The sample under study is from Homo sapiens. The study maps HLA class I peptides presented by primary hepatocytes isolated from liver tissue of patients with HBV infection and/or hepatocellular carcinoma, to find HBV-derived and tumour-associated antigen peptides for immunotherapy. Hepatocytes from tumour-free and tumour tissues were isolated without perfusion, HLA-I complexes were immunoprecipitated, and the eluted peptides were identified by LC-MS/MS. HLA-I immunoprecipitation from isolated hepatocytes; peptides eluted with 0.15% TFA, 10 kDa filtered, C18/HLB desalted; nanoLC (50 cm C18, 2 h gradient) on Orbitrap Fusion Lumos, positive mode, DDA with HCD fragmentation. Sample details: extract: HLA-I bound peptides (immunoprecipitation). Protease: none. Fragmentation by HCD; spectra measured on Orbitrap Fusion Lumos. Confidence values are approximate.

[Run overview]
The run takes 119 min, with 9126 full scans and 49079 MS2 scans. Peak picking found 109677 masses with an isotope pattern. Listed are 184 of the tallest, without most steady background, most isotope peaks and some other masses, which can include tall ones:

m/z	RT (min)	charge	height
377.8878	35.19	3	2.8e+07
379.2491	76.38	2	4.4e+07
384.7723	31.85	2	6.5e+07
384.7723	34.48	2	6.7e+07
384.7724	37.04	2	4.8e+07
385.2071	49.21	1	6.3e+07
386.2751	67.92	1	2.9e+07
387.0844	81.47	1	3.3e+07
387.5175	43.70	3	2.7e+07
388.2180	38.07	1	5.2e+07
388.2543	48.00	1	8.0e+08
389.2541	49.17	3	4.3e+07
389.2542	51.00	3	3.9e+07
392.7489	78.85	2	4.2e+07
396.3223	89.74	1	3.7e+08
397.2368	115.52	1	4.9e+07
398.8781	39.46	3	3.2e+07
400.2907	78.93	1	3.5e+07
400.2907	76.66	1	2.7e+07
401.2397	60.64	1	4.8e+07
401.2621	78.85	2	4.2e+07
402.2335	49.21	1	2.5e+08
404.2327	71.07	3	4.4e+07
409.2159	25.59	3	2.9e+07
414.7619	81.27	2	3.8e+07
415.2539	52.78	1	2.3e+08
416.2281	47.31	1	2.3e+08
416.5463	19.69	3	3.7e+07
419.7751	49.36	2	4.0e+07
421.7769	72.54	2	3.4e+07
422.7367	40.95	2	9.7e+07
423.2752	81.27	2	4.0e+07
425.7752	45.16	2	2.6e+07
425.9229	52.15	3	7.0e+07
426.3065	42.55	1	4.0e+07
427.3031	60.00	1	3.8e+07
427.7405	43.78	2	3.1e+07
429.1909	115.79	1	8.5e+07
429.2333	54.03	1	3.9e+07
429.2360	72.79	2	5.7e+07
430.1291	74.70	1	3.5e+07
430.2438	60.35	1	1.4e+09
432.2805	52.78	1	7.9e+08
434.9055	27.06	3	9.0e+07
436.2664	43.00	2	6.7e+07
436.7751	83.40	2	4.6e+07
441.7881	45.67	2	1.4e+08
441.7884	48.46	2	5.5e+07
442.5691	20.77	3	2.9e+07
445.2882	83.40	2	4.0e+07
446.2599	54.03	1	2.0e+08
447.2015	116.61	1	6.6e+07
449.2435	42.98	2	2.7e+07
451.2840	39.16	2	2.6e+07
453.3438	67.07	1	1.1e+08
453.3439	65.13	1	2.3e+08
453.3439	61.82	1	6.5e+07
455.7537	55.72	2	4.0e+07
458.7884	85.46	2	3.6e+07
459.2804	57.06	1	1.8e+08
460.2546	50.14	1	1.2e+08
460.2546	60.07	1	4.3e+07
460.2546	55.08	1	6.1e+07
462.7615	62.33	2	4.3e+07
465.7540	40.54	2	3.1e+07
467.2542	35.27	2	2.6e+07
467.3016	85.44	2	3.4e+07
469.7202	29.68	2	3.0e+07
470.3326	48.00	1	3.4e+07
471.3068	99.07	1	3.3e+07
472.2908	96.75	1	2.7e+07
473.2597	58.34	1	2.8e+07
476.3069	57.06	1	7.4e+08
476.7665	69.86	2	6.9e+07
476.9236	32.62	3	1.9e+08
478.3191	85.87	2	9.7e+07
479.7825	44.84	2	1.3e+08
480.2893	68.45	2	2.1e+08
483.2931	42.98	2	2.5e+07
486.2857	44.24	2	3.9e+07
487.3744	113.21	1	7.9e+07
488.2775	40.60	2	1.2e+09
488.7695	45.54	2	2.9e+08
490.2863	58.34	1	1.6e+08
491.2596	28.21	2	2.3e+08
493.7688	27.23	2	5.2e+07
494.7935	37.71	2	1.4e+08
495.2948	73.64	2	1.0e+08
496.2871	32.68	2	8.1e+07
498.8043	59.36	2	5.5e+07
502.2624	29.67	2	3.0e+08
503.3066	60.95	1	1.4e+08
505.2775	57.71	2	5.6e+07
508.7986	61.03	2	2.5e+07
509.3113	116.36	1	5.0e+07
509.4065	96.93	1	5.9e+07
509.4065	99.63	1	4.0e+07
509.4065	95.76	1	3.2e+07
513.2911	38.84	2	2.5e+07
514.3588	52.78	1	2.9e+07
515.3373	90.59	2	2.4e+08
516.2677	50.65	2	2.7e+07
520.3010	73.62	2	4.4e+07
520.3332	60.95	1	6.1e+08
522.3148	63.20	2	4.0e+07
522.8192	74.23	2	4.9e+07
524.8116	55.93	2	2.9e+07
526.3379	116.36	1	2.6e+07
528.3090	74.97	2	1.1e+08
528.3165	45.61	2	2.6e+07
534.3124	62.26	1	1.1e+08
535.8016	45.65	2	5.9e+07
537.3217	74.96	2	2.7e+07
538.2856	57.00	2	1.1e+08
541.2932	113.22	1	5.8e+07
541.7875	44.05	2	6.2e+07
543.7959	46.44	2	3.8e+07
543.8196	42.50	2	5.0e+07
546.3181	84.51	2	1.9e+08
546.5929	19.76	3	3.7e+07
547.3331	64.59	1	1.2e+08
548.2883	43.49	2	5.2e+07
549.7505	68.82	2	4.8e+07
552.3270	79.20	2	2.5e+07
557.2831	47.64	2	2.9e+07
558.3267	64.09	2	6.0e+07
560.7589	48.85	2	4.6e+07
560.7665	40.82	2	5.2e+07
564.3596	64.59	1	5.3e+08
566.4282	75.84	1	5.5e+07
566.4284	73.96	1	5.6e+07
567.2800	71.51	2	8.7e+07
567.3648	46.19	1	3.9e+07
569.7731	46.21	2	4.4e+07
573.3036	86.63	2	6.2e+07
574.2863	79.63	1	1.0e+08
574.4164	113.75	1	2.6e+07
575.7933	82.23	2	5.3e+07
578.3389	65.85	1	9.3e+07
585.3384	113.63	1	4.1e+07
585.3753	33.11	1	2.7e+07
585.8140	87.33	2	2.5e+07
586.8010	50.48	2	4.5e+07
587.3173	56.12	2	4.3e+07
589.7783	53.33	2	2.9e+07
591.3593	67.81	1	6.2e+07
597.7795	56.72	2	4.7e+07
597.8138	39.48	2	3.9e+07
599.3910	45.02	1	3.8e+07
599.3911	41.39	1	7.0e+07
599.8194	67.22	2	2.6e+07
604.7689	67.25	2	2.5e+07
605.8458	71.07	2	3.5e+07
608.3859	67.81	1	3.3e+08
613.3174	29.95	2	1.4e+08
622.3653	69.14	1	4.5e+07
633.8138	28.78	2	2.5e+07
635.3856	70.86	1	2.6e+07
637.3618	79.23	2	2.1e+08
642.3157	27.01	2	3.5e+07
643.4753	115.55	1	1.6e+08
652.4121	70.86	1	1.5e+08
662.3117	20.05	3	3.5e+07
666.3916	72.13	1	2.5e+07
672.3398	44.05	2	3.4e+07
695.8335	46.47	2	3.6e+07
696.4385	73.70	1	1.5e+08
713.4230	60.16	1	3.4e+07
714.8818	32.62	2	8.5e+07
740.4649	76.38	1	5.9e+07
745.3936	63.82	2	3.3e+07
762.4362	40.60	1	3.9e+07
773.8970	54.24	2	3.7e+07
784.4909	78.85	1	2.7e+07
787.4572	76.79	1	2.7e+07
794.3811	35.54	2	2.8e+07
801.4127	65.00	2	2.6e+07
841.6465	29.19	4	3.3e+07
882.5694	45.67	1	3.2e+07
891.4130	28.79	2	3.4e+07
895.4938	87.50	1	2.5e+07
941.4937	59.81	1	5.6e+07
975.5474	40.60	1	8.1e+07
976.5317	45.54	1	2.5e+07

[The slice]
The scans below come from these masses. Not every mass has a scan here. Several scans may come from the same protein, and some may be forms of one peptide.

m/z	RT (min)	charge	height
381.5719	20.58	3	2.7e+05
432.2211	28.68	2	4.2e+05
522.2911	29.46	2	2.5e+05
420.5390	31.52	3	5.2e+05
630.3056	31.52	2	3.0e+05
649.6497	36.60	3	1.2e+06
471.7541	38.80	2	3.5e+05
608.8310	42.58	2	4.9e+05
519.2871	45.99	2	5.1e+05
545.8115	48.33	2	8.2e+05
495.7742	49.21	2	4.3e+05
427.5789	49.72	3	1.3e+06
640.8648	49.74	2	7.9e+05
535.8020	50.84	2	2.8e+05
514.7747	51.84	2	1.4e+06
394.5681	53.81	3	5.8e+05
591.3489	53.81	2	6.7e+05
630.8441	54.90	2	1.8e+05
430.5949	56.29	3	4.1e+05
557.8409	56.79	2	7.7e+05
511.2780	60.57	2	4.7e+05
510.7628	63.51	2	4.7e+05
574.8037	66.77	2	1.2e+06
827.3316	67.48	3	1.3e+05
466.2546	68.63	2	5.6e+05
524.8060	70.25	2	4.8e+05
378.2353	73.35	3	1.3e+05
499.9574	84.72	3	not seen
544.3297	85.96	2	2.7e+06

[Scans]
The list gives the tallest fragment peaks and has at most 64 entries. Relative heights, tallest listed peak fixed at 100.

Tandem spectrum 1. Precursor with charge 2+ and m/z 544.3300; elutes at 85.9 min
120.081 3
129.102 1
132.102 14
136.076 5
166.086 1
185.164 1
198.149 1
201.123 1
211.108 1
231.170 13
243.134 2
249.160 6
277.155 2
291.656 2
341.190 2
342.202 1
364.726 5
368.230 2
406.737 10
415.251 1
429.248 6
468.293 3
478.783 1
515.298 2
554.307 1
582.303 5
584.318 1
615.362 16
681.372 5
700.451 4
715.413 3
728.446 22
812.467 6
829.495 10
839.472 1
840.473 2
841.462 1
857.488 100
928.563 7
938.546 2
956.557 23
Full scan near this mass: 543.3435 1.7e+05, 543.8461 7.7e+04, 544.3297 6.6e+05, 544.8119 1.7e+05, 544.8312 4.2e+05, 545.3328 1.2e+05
Peak annotations: 132.10 [y1 +I], 231.17 [y2 +V], 468.29 [b4], 615.36 [b5 +F], 728.45 [b6 +L], 364.73 [b6(2+)], 857.49 [b7 +E], 429.25 [b7(2+)], 956.56 [b8 +V], 478.78 [b8(2+)], 342.20 [y3-H2O], 839.47 [b7-H2O], 938.55 [b8-H2O], 700.45 [a6], 829.50 [a7], 928.56 [a8], 243.13 [LE internal], 120.08 [immonium F]
Hits:
1. RPTLFLEVI - 99%
Likely co-fragmented peptide: IYPSIFHVL (2+, m/z 544.81): 277.16 [b2], 368.23 [y3], 515.30 [y4], 715.41 [y6], 812.47 [y7]

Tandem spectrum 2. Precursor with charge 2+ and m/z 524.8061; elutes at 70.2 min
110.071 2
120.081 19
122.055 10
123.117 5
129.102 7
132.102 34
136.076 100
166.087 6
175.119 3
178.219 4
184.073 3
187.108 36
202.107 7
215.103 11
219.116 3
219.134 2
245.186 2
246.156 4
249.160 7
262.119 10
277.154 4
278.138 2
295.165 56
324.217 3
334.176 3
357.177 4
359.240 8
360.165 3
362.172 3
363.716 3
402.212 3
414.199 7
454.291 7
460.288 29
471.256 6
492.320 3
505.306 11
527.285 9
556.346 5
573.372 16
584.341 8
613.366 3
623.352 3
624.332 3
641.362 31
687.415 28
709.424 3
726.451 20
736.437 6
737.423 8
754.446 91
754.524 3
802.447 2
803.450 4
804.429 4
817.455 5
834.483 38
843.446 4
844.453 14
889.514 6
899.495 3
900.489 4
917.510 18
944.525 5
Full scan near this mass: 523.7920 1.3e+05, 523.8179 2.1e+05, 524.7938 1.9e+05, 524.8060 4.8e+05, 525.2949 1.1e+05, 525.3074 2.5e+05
Peak annotations: 132.10 [y1 +L], 295.17 [y2 +Y], 471.26 [b4], 584.34 [b5 +I], 641.36 [b6 +G], 754.45 [b7 +I], 917.51 [b8 +Y], 277.15 [y2-H2O], 623.35 [b6-H2O], 624.33 [b6-NH3], 736.44 [b7-H2O], 737.42 [b7-NH3], 899.50 [b8-H2O], 900.49 [b8-NH3], 556.35 [a5], 613.37 [a6], 726.45 [a7], 889.51 [a8], 334.18 [GIY internal], 357.18 [NEI internal], 414.20 [NEIG internal], 136.08 [immonium Y]
Hits:
1. KVNEIGIYL - 99%

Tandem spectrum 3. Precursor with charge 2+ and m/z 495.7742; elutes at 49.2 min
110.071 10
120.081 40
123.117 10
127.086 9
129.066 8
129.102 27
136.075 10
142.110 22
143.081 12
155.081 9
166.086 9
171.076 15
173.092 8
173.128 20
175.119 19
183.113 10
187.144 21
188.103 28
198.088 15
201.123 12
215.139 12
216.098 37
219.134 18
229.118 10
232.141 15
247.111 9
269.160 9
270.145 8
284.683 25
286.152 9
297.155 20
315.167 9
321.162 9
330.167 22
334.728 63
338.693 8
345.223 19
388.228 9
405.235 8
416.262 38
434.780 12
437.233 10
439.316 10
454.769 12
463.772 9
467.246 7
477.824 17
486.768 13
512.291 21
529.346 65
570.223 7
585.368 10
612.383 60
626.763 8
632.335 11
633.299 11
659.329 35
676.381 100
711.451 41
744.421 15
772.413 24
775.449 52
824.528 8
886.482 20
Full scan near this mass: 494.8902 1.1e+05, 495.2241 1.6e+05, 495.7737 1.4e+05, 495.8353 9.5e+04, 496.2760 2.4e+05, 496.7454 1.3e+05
Peak annotations: 175.12 [y1 +R], 232.14 [y2 +G], 345.22 [y3 +I], 416.26 [y4 +A], 529.35 [y5 +L], 676.38 [y6 +M[Oxidation]], 338.69 [y6(2+)], 775.45 [y7 +V], 388.23 [y7(2+)], 216.10 [b2 +NT], 315.17 [b3 +V], 612.38 [y6-CH4SO], 711.45 [y7-CH4SO], 198.09 [b2-H2O], 297.16 [b3-H2O], 188.10 [a2], 463.77 [precursor-CH4SO(2+)], 486.77 [precursor-H2O(2+)]
Hits:
1. NTVM[Oxidation]LAIGR - 99%

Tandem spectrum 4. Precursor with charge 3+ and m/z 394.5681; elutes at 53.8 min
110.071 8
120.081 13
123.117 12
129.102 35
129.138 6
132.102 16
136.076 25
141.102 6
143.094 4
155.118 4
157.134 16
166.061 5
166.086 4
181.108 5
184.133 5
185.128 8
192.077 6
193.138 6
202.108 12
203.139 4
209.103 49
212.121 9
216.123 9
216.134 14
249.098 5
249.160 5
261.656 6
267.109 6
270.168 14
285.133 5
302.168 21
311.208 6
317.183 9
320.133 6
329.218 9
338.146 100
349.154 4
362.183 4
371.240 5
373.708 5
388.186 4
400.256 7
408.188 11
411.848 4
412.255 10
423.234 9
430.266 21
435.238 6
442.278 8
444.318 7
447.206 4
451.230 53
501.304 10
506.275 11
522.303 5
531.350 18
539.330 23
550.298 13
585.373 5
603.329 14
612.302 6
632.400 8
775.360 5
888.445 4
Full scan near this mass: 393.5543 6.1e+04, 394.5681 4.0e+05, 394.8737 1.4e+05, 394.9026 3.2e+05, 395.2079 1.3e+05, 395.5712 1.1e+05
Peak annotations: 132.10 [y1 +L], 203.14 [y2 +A], 444.32 [y4 +KI], 531.35 [y5 +S], 632.40 [y6 +T], 209.10 [b2 +AH], 338.15 [b3 +E], 451.23 [b4 +L], 550.30 [b5 +V], 185.13 [y2-H2O], 320.13 [b3-H2O], 181.11 [a2], 423.23 [a4], 522.30 [a5], 311.21 [SKI-H2O internal], 317.18 [TSK internal], 329.22 [SKI internal], 400.26 [SKIA internal], 430.27 [TSKI internal], 110.07 [immonium H]
Hits:
1. AHELVTSKIAL - 99%

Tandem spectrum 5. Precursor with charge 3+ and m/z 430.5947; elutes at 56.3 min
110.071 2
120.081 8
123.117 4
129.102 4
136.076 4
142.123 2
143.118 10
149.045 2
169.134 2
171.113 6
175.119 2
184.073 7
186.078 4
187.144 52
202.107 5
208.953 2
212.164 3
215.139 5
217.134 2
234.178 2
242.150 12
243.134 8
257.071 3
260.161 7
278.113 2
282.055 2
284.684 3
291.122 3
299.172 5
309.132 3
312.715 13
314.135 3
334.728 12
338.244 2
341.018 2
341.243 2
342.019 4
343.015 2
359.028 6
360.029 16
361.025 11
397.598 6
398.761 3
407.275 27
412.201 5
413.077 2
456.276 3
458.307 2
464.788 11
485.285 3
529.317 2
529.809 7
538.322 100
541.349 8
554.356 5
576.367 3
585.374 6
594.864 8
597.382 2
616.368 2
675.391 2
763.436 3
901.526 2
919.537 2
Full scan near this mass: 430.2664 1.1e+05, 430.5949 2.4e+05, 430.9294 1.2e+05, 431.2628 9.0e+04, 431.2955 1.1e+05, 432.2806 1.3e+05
Peak annotations: 175.12 [y1 +R], 458.31 [y4 +LIG], 407.28 [y7(2+) +AKR], 464.79 [y8(2+) +D], 538.32 [y9(2+) +F], 594.86 [y10(2+) +I], 215.14 [b2 +TI], 597.38 [y5-NH3], 398.76 [y7-NH3(2+)], 456.28 [y8-NH3(2+)], 529.32 [y9-H2O(2+)], 529.81 [y9-NH3(2+)], 187.14 [a2], 143.12 [IG-CO internal], 171.11 [IG internal], 120.08 [immonium F]
Hits:
1. TIFDAKRLIGR - 99%

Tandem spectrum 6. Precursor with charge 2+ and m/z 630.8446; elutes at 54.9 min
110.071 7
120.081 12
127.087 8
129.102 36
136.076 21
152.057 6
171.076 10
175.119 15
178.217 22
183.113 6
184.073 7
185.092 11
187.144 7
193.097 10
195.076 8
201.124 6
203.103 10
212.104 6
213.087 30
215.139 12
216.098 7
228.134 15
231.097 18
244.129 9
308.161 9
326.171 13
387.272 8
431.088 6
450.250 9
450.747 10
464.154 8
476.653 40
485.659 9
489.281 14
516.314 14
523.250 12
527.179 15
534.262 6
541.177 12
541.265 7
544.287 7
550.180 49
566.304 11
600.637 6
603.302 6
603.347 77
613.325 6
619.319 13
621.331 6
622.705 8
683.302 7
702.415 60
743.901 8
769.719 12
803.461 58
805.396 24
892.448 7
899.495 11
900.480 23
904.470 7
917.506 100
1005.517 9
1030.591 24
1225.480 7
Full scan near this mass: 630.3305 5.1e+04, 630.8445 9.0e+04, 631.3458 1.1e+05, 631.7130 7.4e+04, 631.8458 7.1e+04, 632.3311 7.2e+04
Peak annotations: 175.12 [y1 +R], 387.27 [y3 +VI], 516.31 [y4 +E], 603.35 [y5 +S], 702.42 [y6 +V], 803.46 [y7 +T], 917.51 [y8 +N], 1030.59 [y9 +I], 231.10 [b2 +ET], 899.50 [y8-H2O], 900.48 [y8-NH3], 450.25 [y8-H2O(2+)], 450.75 [y8-NH3(2+)], 213.09 [b2-H2O], 326.17 [b3-H2O], 541.27 [b5-H2O], 203.10 [a2], 183.11 [TV-H2O internal], 187.14 [TI-CO internal], 201.12 [TV internal], 215.14 [TI internal], 216.10 [NT internal], 228.13 [IN internal]
Hits:
1. ETINTVSEVIR - 99%

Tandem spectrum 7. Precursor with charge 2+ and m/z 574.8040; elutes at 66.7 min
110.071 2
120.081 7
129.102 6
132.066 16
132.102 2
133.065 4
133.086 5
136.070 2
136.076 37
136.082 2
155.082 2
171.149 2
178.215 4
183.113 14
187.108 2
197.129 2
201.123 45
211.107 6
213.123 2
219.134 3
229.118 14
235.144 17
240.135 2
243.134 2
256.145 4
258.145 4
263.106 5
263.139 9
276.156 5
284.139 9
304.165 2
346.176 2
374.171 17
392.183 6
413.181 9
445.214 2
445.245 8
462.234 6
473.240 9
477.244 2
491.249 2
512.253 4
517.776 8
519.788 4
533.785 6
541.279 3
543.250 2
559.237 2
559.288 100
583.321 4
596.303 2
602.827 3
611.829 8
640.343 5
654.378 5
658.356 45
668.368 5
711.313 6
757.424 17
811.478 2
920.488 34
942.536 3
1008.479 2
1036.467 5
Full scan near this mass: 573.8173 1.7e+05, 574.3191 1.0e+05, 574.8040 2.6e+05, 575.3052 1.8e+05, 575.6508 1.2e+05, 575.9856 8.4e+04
Peak annotations: 276.16 [y2 +EK], 462.23 [y3 +W], 559.29 [y4 +P], 658.36 [y5 +V], 757.42 [y6 +V], 920.49 [y7 +Y], 229.12 [b2 +EV], 392.18 [b3 +Y], 491.25 [b4 +V], 129.10 [y1-H2O], 258.15 [y2-H2O], 541.28 [y4-H2O], 640.34 [y5-H2O], 211.11 [b2-H2O], 374.17 [b3-H2O], 473.24 [b4-H2O], 201.12 [a2], 197.13 [VP internal], 235.14 [VY-CO internal], 256.15 [PW-CO internal], 263.14 [VY internal], 284.14 [PW internal], 413.18 [PWE internal], 512.25 [VPWE internal], 136.08 [immonium Y]
Hits:
1. EVYVVPWEK - 99%

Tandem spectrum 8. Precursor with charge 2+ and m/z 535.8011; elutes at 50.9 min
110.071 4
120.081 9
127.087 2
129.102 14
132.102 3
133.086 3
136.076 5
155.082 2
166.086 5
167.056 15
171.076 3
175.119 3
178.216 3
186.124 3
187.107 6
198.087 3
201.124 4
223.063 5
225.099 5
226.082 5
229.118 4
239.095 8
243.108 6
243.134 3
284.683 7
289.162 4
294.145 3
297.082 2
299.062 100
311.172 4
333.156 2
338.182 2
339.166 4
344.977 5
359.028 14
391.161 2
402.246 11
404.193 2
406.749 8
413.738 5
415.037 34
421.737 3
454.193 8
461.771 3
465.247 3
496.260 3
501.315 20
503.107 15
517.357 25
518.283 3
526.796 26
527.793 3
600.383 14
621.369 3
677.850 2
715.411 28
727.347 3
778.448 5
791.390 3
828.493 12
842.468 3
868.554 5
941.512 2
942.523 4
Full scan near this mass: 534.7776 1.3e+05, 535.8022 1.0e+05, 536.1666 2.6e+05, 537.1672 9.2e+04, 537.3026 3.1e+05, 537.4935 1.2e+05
Peak annotations: 175.12 [y1 +R], 289.16 [y2 +N], 402.25 [y3 +L], 501.32 [y4 +V], 600.38 [y5 +V], 715.41 [y6 +D], 828.49 [y7 +I], 243.11 [b2 +QN], 225.10 [b2-H2O], 226.08 [b2-NH3], 338.18 [b3-H2O], 339.17 [b3-NH3], 454.19 [b4-NH3], 526.80 [precursor-H2O(2+)]
Hits:
1. QNIDVVLNR - 99%

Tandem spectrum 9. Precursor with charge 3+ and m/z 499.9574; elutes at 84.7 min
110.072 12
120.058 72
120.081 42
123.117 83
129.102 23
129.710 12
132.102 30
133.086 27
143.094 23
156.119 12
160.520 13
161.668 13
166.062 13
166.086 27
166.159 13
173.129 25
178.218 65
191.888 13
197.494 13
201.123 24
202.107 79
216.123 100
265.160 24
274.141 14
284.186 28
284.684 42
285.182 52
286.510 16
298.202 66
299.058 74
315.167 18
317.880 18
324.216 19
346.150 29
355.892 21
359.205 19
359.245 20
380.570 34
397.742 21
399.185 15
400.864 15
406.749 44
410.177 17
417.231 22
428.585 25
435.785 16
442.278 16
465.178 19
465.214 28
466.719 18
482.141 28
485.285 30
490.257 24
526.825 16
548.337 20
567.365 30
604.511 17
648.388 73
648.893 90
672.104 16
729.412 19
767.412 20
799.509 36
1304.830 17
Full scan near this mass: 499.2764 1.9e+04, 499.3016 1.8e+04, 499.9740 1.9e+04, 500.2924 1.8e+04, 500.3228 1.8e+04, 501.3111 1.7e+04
Peak annotations: no ion series assigned
Hits: none found

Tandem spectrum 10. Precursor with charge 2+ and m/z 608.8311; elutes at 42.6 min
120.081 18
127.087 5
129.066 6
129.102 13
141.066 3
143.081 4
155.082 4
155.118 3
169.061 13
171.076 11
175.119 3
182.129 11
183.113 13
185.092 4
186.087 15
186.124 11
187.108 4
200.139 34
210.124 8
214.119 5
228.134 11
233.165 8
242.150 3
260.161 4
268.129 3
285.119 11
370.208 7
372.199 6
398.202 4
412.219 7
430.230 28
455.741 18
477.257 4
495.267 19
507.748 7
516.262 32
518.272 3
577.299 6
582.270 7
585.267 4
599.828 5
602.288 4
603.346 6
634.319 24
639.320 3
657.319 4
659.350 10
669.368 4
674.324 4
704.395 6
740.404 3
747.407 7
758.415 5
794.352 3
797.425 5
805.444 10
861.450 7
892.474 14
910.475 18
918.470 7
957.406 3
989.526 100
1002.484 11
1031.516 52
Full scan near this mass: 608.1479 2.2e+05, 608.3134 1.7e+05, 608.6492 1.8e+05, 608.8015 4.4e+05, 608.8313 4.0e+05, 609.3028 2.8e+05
Peak annotations: 175.12 [y1 +R], 603.35 [y5], 704.40 [y6 +T], 805.44 [y7 +T], 892.47 [y8 +S], 989.53 [y9 +P], 495.27 [y9(2+)], 228.13 [b2 +QV], 412.22 [b4 +PS], 210.12 [b2-H2O], 200.14 [a2], 599.83 [precursor-H2O(2+)]
Hits:
1. QVPSTTSVIER - 99%

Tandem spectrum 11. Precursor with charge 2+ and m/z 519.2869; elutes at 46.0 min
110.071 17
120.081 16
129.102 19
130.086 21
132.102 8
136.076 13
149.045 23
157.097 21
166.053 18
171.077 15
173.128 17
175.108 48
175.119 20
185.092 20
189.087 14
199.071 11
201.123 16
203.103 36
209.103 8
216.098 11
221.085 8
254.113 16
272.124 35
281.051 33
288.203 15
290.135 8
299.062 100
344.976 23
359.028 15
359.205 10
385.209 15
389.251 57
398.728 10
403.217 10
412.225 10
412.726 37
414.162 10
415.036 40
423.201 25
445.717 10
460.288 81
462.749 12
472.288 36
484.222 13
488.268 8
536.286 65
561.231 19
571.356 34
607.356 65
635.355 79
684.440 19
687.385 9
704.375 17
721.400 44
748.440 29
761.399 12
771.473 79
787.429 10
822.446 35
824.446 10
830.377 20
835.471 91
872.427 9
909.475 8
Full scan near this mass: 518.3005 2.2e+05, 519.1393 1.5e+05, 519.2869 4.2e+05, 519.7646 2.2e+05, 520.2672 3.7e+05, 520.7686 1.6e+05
Peak annotations: 175.12 [y1 +R], 423.20 [y3 +TM[Oxidation]], 536.29 [y4 +L], 635.36 [y5 +V], 748.44 [y6 +L], 835.47 [y7 +S], 203.10 [b2 +TT], 290.14 [b3 +S], 403.22 [b4 +L], 359.21 [y3-CH4SO], 472.29 [y4-CH4SO], 571.36 [y5-CH4SO], 684.44 [y6-CH4SO], 771.47 [y7-CH4SO], 185.09 [b2-H2O], 272.12 [b3-H2O], 385.21 [b4-H2O], 175.11 [a2]
Hits:
1. TTSLVLTM[Oxidation]R - 99%
Likely co-fragmented peptide: ESTNFATLR (2+, m/z 519.76): 288.20 [y2], 389.25 [y3], 460.29 [y4], 607.36 [y5], 721.40 [y6], 822.45 [y7], 909.48 [y8]

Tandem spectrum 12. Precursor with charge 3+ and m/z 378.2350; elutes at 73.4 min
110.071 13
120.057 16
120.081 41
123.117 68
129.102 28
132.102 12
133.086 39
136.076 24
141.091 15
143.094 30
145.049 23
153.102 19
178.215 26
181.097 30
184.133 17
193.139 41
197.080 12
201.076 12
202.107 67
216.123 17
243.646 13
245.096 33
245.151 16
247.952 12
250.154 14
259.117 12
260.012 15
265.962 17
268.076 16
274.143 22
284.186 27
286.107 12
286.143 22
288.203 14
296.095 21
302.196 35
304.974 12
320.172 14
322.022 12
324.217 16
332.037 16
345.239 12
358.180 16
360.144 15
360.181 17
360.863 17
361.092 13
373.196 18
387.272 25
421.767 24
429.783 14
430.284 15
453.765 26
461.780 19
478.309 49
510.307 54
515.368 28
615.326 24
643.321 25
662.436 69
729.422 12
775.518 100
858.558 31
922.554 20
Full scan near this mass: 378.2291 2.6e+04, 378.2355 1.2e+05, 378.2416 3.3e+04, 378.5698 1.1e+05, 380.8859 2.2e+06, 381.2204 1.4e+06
Peak annotations: 132.10 [y1 +L], 288.20 [y2 +R], 387.27 [y3 +V], 515.37 [y4 +K], 662.44 [y5 +F], 775.52 [y6 +L], 922.55 [y7 +M[Oxidation]], 461.78 [y7(2+)], 510.31 [y8(2+) +P], 358.18 [b3 +LPM[Oxidation]], 858.56 [y7-CH4SO], 429.78 [y7-CH4SO(2+)], 478.31 [y8-CH4SO(2+)], 120.08 [immonium F]
Hits:
1. LPM[Oxidation]LFKVRL - 99%

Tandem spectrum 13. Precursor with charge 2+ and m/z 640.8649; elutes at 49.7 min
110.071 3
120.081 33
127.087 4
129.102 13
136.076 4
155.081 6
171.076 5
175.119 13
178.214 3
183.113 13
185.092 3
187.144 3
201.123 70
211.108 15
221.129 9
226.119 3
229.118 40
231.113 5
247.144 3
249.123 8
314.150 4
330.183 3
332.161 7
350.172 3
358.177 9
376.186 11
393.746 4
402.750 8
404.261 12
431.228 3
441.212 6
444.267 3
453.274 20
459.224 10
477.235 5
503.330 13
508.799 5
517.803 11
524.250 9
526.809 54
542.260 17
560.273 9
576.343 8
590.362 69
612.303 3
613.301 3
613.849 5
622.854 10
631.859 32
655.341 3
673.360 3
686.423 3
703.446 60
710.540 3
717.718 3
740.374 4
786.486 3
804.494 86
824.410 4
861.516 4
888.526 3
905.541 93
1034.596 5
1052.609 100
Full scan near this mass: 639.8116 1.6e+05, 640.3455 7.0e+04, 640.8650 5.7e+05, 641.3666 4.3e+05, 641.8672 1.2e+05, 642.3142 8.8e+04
Peak annotations: 175.12 [y1 +R], 404.26 [y3 +TK], 503.33 [y4 +V], 590.36 [y5 +S], 703.45 [y6 +L], 804.49 [y7 +T], 402.75 [y7(2+)], 905.54 [y8 +T], 453.27 [y8(2+)], 1052.61 [y9 +F], 526.81 [y9(2+)], 576.34 [y10(2+) +V], 229.12 [b2 +EV], 376.19 [b3 +F], 477.24 [b4 +T], 686.42 [y6-NH3], 786.49 [y7-H2O], 393.75 [y7-H2O(2+)], 444.27 [y8-H2O(2+)], 1034.60 [y9-H2O], 517.80 [y9-H2O(2+)], 211.11 [b2-H2O], 358.18 [b3-H2O], 459.22 [b4-H2O], 560.27 [b5-H2O], 673.36 [b6-H2O], 201.12 [a2], 631.86 [precursor-H2O(2+)], 221.13 [FT-CO internal], 231.11 [FT-H2O internal], 247.14 [VF internal], 249.12 [FT internal], 332.16 [FTT-H2O internal], 350.17 [FTT internal], 120.08 [immonium F]
Hits:
1. EVFTTLSVTKR - 99%

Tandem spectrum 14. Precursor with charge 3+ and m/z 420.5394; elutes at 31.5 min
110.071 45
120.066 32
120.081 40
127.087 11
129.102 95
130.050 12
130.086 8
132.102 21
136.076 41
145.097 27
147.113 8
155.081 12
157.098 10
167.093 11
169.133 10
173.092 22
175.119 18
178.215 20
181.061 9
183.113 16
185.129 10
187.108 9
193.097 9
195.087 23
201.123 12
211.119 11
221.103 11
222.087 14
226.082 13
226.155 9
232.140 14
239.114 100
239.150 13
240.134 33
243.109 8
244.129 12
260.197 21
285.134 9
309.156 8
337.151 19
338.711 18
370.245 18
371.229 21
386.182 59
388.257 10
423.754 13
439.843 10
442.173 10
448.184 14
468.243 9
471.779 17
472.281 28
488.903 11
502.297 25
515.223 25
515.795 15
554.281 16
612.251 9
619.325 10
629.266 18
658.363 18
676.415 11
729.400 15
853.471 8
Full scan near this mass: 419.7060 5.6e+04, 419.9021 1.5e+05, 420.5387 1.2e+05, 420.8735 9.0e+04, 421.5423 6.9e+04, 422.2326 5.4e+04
Peak annotations: 132.10 [y1 +L], 260.20 [y2 +K], 388.26 [y3 +Q], 502.30 [y4 +N], 239.11 [b2 +TH], 386.18 [b3 +F], 515.22 [b4 +E], 629.27 [b5 +N], 370.25 [y3-H2O], 371.23 [y3-NH3], 221.10 [b2-H2O], 612.25 [b5-NH3], 211.12 [a2], 110.07 [immonium H], 120.08 [immonium F]
Hits:
1. THFENENQKL - 99%

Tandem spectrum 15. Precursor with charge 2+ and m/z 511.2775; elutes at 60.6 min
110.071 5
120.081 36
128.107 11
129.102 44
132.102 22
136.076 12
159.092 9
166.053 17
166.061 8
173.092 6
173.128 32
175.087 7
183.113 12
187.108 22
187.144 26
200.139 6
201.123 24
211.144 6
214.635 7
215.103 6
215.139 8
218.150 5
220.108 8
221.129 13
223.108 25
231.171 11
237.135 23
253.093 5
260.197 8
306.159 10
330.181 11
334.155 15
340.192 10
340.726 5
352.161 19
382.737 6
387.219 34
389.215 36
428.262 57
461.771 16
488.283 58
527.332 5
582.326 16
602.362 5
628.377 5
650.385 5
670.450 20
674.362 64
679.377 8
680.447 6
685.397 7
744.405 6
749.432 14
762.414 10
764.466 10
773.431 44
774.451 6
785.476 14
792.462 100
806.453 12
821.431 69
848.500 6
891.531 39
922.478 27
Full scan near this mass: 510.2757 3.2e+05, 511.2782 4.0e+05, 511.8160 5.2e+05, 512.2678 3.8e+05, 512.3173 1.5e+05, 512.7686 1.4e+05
Peak annotations: 218.15 [y2 +AK], 389.22 [y4 +GN], 488.28 [y5 +V], 674.36 [y6 +W], 821.43 [y7 +F], 922.48 [y8 +T], 201.12 [b2 +VT], 129.10 [y1-H2O], 200.14 [y2-H2O], 183.11 [b2-H2O], 330.18 [b3-H2O], 173.13 [a2], 120.08 [immonium F], 159.09 [immonium W]
Hits:
1. VTFWVGNAK - 99%
Likely co-fragmented peptide: VHDPLSLKL (2+, m/z 511.31): 132.10 [y1], 237.14 [b2], 260.20 [y2], 352.16 [b3], 670.45 [y6], 762.41 [b7], 785.48 [y7]

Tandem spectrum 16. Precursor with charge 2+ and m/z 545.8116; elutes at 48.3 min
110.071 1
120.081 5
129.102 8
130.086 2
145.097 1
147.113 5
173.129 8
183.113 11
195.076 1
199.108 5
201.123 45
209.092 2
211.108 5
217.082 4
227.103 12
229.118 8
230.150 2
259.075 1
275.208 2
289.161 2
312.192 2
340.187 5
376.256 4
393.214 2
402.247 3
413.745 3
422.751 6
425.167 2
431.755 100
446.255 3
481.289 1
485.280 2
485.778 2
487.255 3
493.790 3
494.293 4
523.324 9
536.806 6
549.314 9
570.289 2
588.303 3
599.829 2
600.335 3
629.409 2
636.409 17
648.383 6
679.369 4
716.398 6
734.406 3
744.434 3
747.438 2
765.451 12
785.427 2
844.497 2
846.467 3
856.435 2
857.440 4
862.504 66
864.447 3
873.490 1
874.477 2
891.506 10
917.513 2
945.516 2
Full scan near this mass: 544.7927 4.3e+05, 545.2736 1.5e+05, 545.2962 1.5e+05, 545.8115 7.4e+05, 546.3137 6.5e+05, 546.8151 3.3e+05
Peak annotations: 147.11 [y1 +K], 275.21 [y2 +K], 376.26 [y3 +T], 523.32 [y4 +F], 636.41 [y5 +I], 765.45 [y6 +E], 862.50 [y7 +P], 431.76 [y7(2+)], 481.29 [y8(2+) +V], 229.12 [b2 +EV], 129.10 [y1-H2O], 130.09 [y1-NH3], 747.44 [y6-H2O], 844.50 [y7-H2O], 422.75 [y7-H2O(2+)], 211.11 [b2-H2O], 201.12 [a2], 536.81 [precursor-H2O(2+)], 199.11 [PE-CO internal], 209.09 [PE-H2O internal], 227.10 [PE internal], 230.15 [TK internal], 340.19 [PEI internal], 487.26 [PEIF internal], 588.30 [PEIFT internal], 716.40 [PEIFTK internal], 120.08 [immonium F]
Hits:
1. EVPEIFTKK - 99%
Likely co-fragmented peptide: SIFDGRVVAK (2+, m/z 546.31): 629.41 [y6], 744.43 [y7], 874.48 [b8], 891.51 [y8], 945.52 [b9]

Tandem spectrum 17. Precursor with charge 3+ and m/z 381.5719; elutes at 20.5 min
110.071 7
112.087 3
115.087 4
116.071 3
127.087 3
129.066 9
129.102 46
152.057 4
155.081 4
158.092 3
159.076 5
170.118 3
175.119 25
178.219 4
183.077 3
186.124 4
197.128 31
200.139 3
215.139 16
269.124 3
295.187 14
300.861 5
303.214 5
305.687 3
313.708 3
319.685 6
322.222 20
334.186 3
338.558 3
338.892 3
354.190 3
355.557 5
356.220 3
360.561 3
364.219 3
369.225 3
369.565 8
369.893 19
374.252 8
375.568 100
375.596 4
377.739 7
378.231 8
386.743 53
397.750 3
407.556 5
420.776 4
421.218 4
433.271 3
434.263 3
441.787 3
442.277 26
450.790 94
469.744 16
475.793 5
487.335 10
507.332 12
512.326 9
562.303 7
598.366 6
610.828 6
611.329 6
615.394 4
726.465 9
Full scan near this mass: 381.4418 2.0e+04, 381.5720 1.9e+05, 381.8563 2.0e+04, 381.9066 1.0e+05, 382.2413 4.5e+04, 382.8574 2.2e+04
Peak annotations: 175.12 [y1 +R], 303.21 [y2 +K], 374.25 [y3 +A], 487.34 [y4 +I], 322.22 [y5(2+) +R], 386.74 [y6(2+) +E], 450.79 [y7(2+) +K], 300.86 [y7(3+)], 507.33 [y8(2+) +I], 338.56 [y8(3+)], 158.09 [y1-NH3], 313.71 [y5-NH3(2+)], 377.74 [y6-H2O(2+)], 378.23 [y6-NH3(2+)], 441.79 [y7-H2O(2+)], 442.28 [y7-NH3(2+)], 319.69 [b5-H2O(2+)], 475.79 [b8-H2O(2+)], 215.14 [a2], 375.57 [precursor-H2O(3+)], 200.14 [AK internal], 112.09 [immonium R-NH3], 338.89 [y8(3+) iso1]
Hits:
1. EIKERIAKR - 99%

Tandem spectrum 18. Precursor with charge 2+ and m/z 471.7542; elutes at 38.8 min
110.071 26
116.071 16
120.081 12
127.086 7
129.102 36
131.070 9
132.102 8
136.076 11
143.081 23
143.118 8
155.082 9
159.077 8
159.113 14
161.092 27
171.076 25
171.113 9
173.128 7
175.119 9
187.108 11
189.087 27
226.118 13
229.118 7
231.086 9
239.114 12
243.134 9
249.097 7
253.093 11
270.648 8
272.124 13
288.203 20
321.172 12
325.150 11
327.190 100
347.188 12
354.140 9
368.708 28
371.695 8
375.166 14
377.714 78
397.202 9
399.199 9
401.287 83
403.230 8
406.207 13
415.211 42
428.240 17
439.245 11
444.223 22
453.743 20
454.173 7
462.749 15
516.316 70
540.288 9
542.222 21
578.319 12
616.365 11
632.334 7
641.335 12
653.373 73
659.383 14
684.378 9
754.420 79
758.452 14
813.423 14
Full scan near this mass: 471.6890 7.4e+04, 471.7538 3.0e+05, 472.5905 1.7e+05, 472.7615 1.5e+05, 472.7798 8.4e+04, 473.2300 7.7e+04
Peak annotations: 132.10 [y1 +L], 288.20 [y2 +R], 401.29 [y3 +L], 516.32 [y4 +D], 653.37 [y5 +H], 327.19 [y5(2+)], 754.42 [y6 +T], 377.71 [y6(2+)], 428.24 [y7(2+) +T], 189.09 [b2 +ST], 542.22 [b5 +THD], 406.21 [b7(2+) +LR], 368.71 [y6-H2O(2+)], 171.08 [b2-H2O], 272.12 [b3-H2O], 397.20 [b7-H2O(2+)], 161.09 [a2], 462.75 [precursor-H2O(2+)], 229.12 [DL internal], 239.11 [TH internal], 253.09 [HD internal], 354.14 [THD internal], 110.07 [immonium H]
Hits:
1. STTHDLRL - 99%

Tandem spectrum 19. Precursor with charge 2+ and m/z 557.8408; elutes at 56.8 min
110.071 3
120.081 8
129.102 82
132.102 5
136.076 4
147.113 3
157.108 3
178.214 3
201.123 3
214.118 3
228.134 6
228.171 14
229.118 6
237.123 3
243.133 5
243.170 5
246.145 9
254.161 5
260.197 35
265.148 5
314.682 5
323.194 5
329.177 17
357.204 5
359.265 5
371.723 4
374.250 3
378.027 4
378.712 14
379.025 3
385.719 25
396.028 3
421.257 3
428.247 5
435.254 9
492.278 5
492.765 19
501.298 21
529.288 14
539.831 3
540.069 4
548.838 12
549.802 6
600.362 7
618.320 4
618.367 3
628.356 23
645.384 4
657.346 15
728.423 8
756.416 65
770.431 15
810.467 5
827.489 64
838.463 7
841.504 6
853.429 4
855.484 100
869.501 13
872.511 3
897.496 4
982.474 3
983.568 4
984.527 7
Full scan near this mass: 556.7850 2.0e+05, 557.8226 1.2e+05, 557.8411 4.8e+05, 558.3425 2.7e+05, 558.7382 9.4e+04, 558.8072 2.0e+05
Peak annotations: 132.10 [y1 +L], 260.20 [y2 +K], 359.27 [y3 +V], 254.16 [b2 +RP], 529.29 [b4 +FQ], 265.15 [b4(2+)], 628.36 [b5 +V], 314.68 [b5(2+)], 756.42 [b6 +Q], 378.71 [b6(2+)], 855.48 [b7 +V], 428.25 [b7(2+)], 243.17 [y2-NH3], 838.46 [b7-NH3], 600.36 [a5], 728.42 [a6], 827.49 [a7], 548.84 [precursor-H2O(2+)], 228.13 [QV internal], 228.17 [VK internal], 120.08 [immonium F]
Hits:
1. RPFQVQVKL - 99%

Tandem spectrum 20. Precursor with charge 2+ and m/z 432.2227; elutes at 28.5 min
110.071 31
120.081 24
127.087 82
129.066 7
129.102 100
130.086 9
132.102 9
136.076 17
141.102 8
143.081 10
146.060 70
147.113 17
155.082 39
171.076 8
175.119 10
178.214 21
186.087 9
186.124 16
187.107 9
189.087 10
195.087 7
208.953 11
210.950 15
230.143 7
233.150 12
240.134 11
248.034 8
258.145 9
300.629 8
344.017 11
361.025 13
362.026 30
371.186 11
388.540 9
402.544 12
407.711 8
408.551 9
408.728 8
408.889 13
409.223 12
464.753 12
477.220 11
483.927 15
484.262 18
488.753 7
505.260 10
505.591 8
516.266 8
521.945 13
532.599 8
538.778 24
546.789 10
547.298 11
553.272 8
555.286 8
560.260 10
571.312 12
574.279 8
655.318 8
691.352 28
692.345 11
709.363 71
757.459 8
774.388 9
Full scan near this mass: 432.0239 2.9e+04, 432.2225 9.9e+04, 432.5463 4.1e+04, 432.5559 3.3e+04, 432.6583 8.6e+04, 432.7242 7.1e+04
Peak annotations: 132.10 [y1 +L], 233.15 [y2 +T], 555.29 [y5 +HGQ], 709.36 [y7 +PG], 155.08 [b2 +GP], 691.35 [y7-H2O], 127.09 [a2], 477.22 [PGHGQ internal], 110.07 [immonium H]
Hits:
1. GPPGHGQTL - 25%
2. something unlisted - 75%

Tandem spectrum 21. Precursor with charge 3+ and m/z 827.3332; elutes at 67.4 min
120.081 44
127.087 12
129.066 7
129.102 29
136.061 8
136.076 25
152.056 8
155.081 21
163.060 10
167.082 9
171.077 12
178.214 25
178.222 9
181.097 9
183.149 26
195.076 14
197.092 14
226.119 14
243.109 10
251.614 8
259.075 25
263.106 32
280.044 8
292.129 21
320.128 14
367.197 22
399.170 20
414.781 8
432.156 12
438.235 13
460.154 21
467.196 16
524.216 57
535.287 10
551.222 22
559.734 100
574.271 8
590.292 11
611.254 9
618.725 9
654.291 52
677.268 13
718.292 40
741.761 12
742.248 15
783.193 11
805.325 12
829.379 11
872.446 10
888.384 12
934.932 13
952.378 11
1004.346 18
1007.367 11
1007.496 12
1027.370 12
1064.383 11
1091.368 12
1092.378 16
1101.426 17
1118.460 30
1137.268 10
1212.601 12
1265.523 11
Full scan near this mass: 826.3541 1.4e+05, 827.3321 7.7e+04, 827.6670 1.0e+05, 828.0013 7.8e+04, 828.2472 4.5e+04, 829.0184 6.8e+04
Peak annotations: no ion series assigned
Hits: unassigned

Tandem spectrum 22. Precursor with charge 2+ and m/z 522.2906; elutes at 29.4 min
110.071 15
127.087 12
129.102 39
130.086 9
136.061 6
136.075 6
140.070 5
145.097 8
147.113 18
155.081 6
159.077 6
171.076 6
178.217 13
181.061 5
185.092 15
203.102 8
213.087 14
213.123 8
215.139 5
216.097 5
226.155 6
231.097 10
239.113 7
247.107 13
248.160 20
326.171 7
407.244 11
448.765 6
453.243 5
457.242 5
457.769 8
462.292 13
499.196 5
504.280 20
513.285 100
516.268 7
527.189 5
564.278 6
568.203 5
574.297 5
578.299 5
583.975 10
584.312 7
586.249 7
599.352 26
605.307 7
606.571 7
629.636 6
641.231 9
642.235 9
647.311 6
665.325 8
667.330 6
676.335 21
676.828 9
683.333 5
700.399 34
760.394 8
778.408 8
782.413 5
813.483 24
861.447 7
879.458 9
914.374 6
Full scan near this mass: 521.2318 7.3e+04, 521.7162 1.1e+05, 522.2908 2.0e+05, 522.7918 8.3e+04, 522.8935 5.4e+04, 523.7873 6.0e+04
Peak annotations: 147.11 [y1 +K], 248.16 [y2 +T], 462.29 [y4 +TI], 599.35 [y5 +H], 700.40 [y6 +T], 813.48 [y7 +L], 407.24 [y7(2+)], 457.77 [y8(2+) +T], 231.10 [b2 +ET], 683.33 [b6], 129.10 [y1-H2O], 130.09 [y1-NH3], 448.77 [y8-H2O(2+)], 213.09 [b2-H2O], 326.17 [b3-H2O], 564.28 [b5-H2O], 665.33 [b6-H2O], 778.41 [b7-H2O], 879.46 [b8-H2O], 203.10 [a2], 513.29 [precursor-H2O(2+)], 215.14 [TL internal], 239.11 [TH internal], 453.24 [TLTH internal], 110.07 [immonium H]
Hits:
1. ETLTHTITK - 99%

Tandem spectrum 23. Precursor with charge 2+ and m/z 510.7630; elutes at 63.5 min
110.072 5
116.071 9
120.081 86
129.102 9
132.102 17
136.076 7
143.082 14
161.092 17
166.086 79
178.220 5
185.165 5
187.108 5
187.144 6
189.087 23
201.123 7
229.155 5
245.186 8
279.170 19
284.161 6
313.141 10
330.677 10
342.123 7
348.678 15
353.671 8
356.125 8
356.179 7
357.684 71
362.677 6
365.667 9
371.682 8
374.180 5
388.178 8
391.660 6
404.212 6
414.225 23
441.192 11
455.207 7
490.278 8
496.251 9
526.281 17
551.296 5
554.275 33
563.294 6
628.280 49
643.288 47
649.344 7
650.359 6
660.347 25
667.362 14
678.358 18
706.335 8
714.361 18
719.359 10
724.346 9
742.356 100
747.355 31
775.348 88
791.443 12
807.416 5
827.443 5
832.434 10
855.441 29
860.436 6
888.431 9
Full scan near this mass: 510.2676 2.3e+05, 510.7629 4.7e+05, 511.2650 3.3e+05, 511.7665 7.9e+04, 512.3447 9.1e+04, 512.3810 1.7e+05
Peak annotations: 166.09 [y1 +F], 279.17 [y2 +L], 719.36 [y6], 832.43 [y7 +L], 189.09 [b2 +ST], 496.25 [b5 +LGH], 643.29 [b6 +M[Oxidation]], 742.36 [b7 +V], 371.68 [b7(2+)], 855.44 [b8 +L], 284.16 [b3-H2O], 313.14 [b6-H2O(2+)], 678.36 [b7-CH4SO], 724.35 [b7-H2O], 362.68 [b7-H2O(2+)], 791.44 [b8-CH4SO], 161.09 [a2], 714.36 [a7], 827.44 [a8], 342.12 [GHM[Oxidation] internal], 441.19 [GHM[Oxidation]V internal], 455.21 [LGHM[Oxidation] internal], 110.07 [immonium H], 120.08 [immonium F]
Hits:
1. STLGHM[Oxidation]VLF - 99%

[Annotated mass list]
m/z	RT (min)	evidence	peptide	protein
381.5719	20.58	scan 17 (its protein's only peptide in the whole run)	EIKERIAKR	BIN2 (rests on one peptide)
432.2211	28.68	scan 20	GPPGHGQTL (only a guess)	-
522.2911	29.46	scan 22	ETLTHTITK	KNG1
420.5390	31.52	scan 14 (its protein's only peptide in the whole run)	THFENENQKL	MIA2 (rests on one peptide)
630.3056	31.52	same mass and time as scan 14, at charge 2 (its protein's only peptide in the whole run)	THFENENQKL	MIA2 (rests on one peptide)
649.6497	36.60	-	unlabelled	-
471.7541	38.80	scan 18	STTHDLRL	BAAT
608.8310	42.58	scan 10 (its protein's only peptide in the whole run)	QVPSTTSVIER	FAM110C (rests on one peptide)
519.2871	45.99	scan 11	TTSLVLTM[Oxidation]R	SLC35A3
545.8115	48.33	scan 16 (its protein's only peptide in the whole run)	EVPEIFTKK	ZCCHC8 (rests on one peptide)
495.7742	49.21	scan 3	NTVM[Oxidation]LAIGR	TXNRD1
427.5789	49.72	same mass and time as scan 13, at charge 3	EVFTTLSVTKR	TXNRD1
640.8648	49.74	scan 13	EVFTTLSVTKR	TXNRD1
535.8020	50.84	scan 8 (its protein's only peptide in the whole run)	QNIDVVLNR	NXF1 (rests on one peptide)
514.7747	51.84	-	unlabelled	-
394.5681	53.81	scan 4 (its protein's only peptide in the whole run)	AHELVTSKIAL	RABGAP1 (or a close relative) (rests on one peptide)
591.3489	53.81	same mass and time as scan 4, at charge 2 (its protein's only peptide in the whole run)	AHELVTSKIAL	RABGAP1 (or a close relative) (rests on one peptide)
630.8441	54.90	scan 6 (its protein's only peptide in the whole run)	ETINTVSEVIR	USO1 (rests on one peptide)
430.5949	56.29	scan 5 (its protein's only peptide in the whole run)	TIFDAKRLIGR	HSPA2 (rests on one peptide)
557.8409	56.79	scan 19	RPFQVQVKL	BAAT
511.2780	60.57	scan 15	VTFWVGNAK	HPD
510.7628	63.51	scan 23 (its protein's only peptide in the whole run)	STLGHM[Oxidation]VLF	CYB5R3 (rests on one peptide)
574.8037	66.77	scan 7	EVYVVPWEK	KNG1
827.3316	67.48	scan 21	unlabelled	-
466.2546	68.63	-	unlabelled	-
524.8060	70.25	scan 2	KVNEIGIYL	ENTPD1
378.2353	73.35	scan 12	LPM[Oxidation]LFKVRL	XPO1
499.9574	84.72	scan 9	unlabelled	-
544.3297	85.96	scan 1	RPTLFLEVI	HPD

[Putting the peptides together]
- Scans 1 and 15: 2 peptides of 4-hydroxyphenylpyruvate dioxygenase (HPD, P32754). These scans cover residues 22-30 and 343-351 of its 393 residues.
- Scans 3 and 13: 2 peptides of Thioredoxin reductase 1, cytoplasmic (TXNRD1, Q16881). These scans cover residues 435-443 and 627-637 of its 649 residues.
- Scans 7 and 22: 2 peptides of Kininogen-1 (KNG1, P01042). These scans cover residues 280-288 and 354-362 of its 644 residues.
- Scans 18 and 19: 2 peptides of Bile acid-CoA:amino acid N-acyltransferase (BAAT, Q14032). These scans cover residues 99-107 and 375-382 of its 418 residues.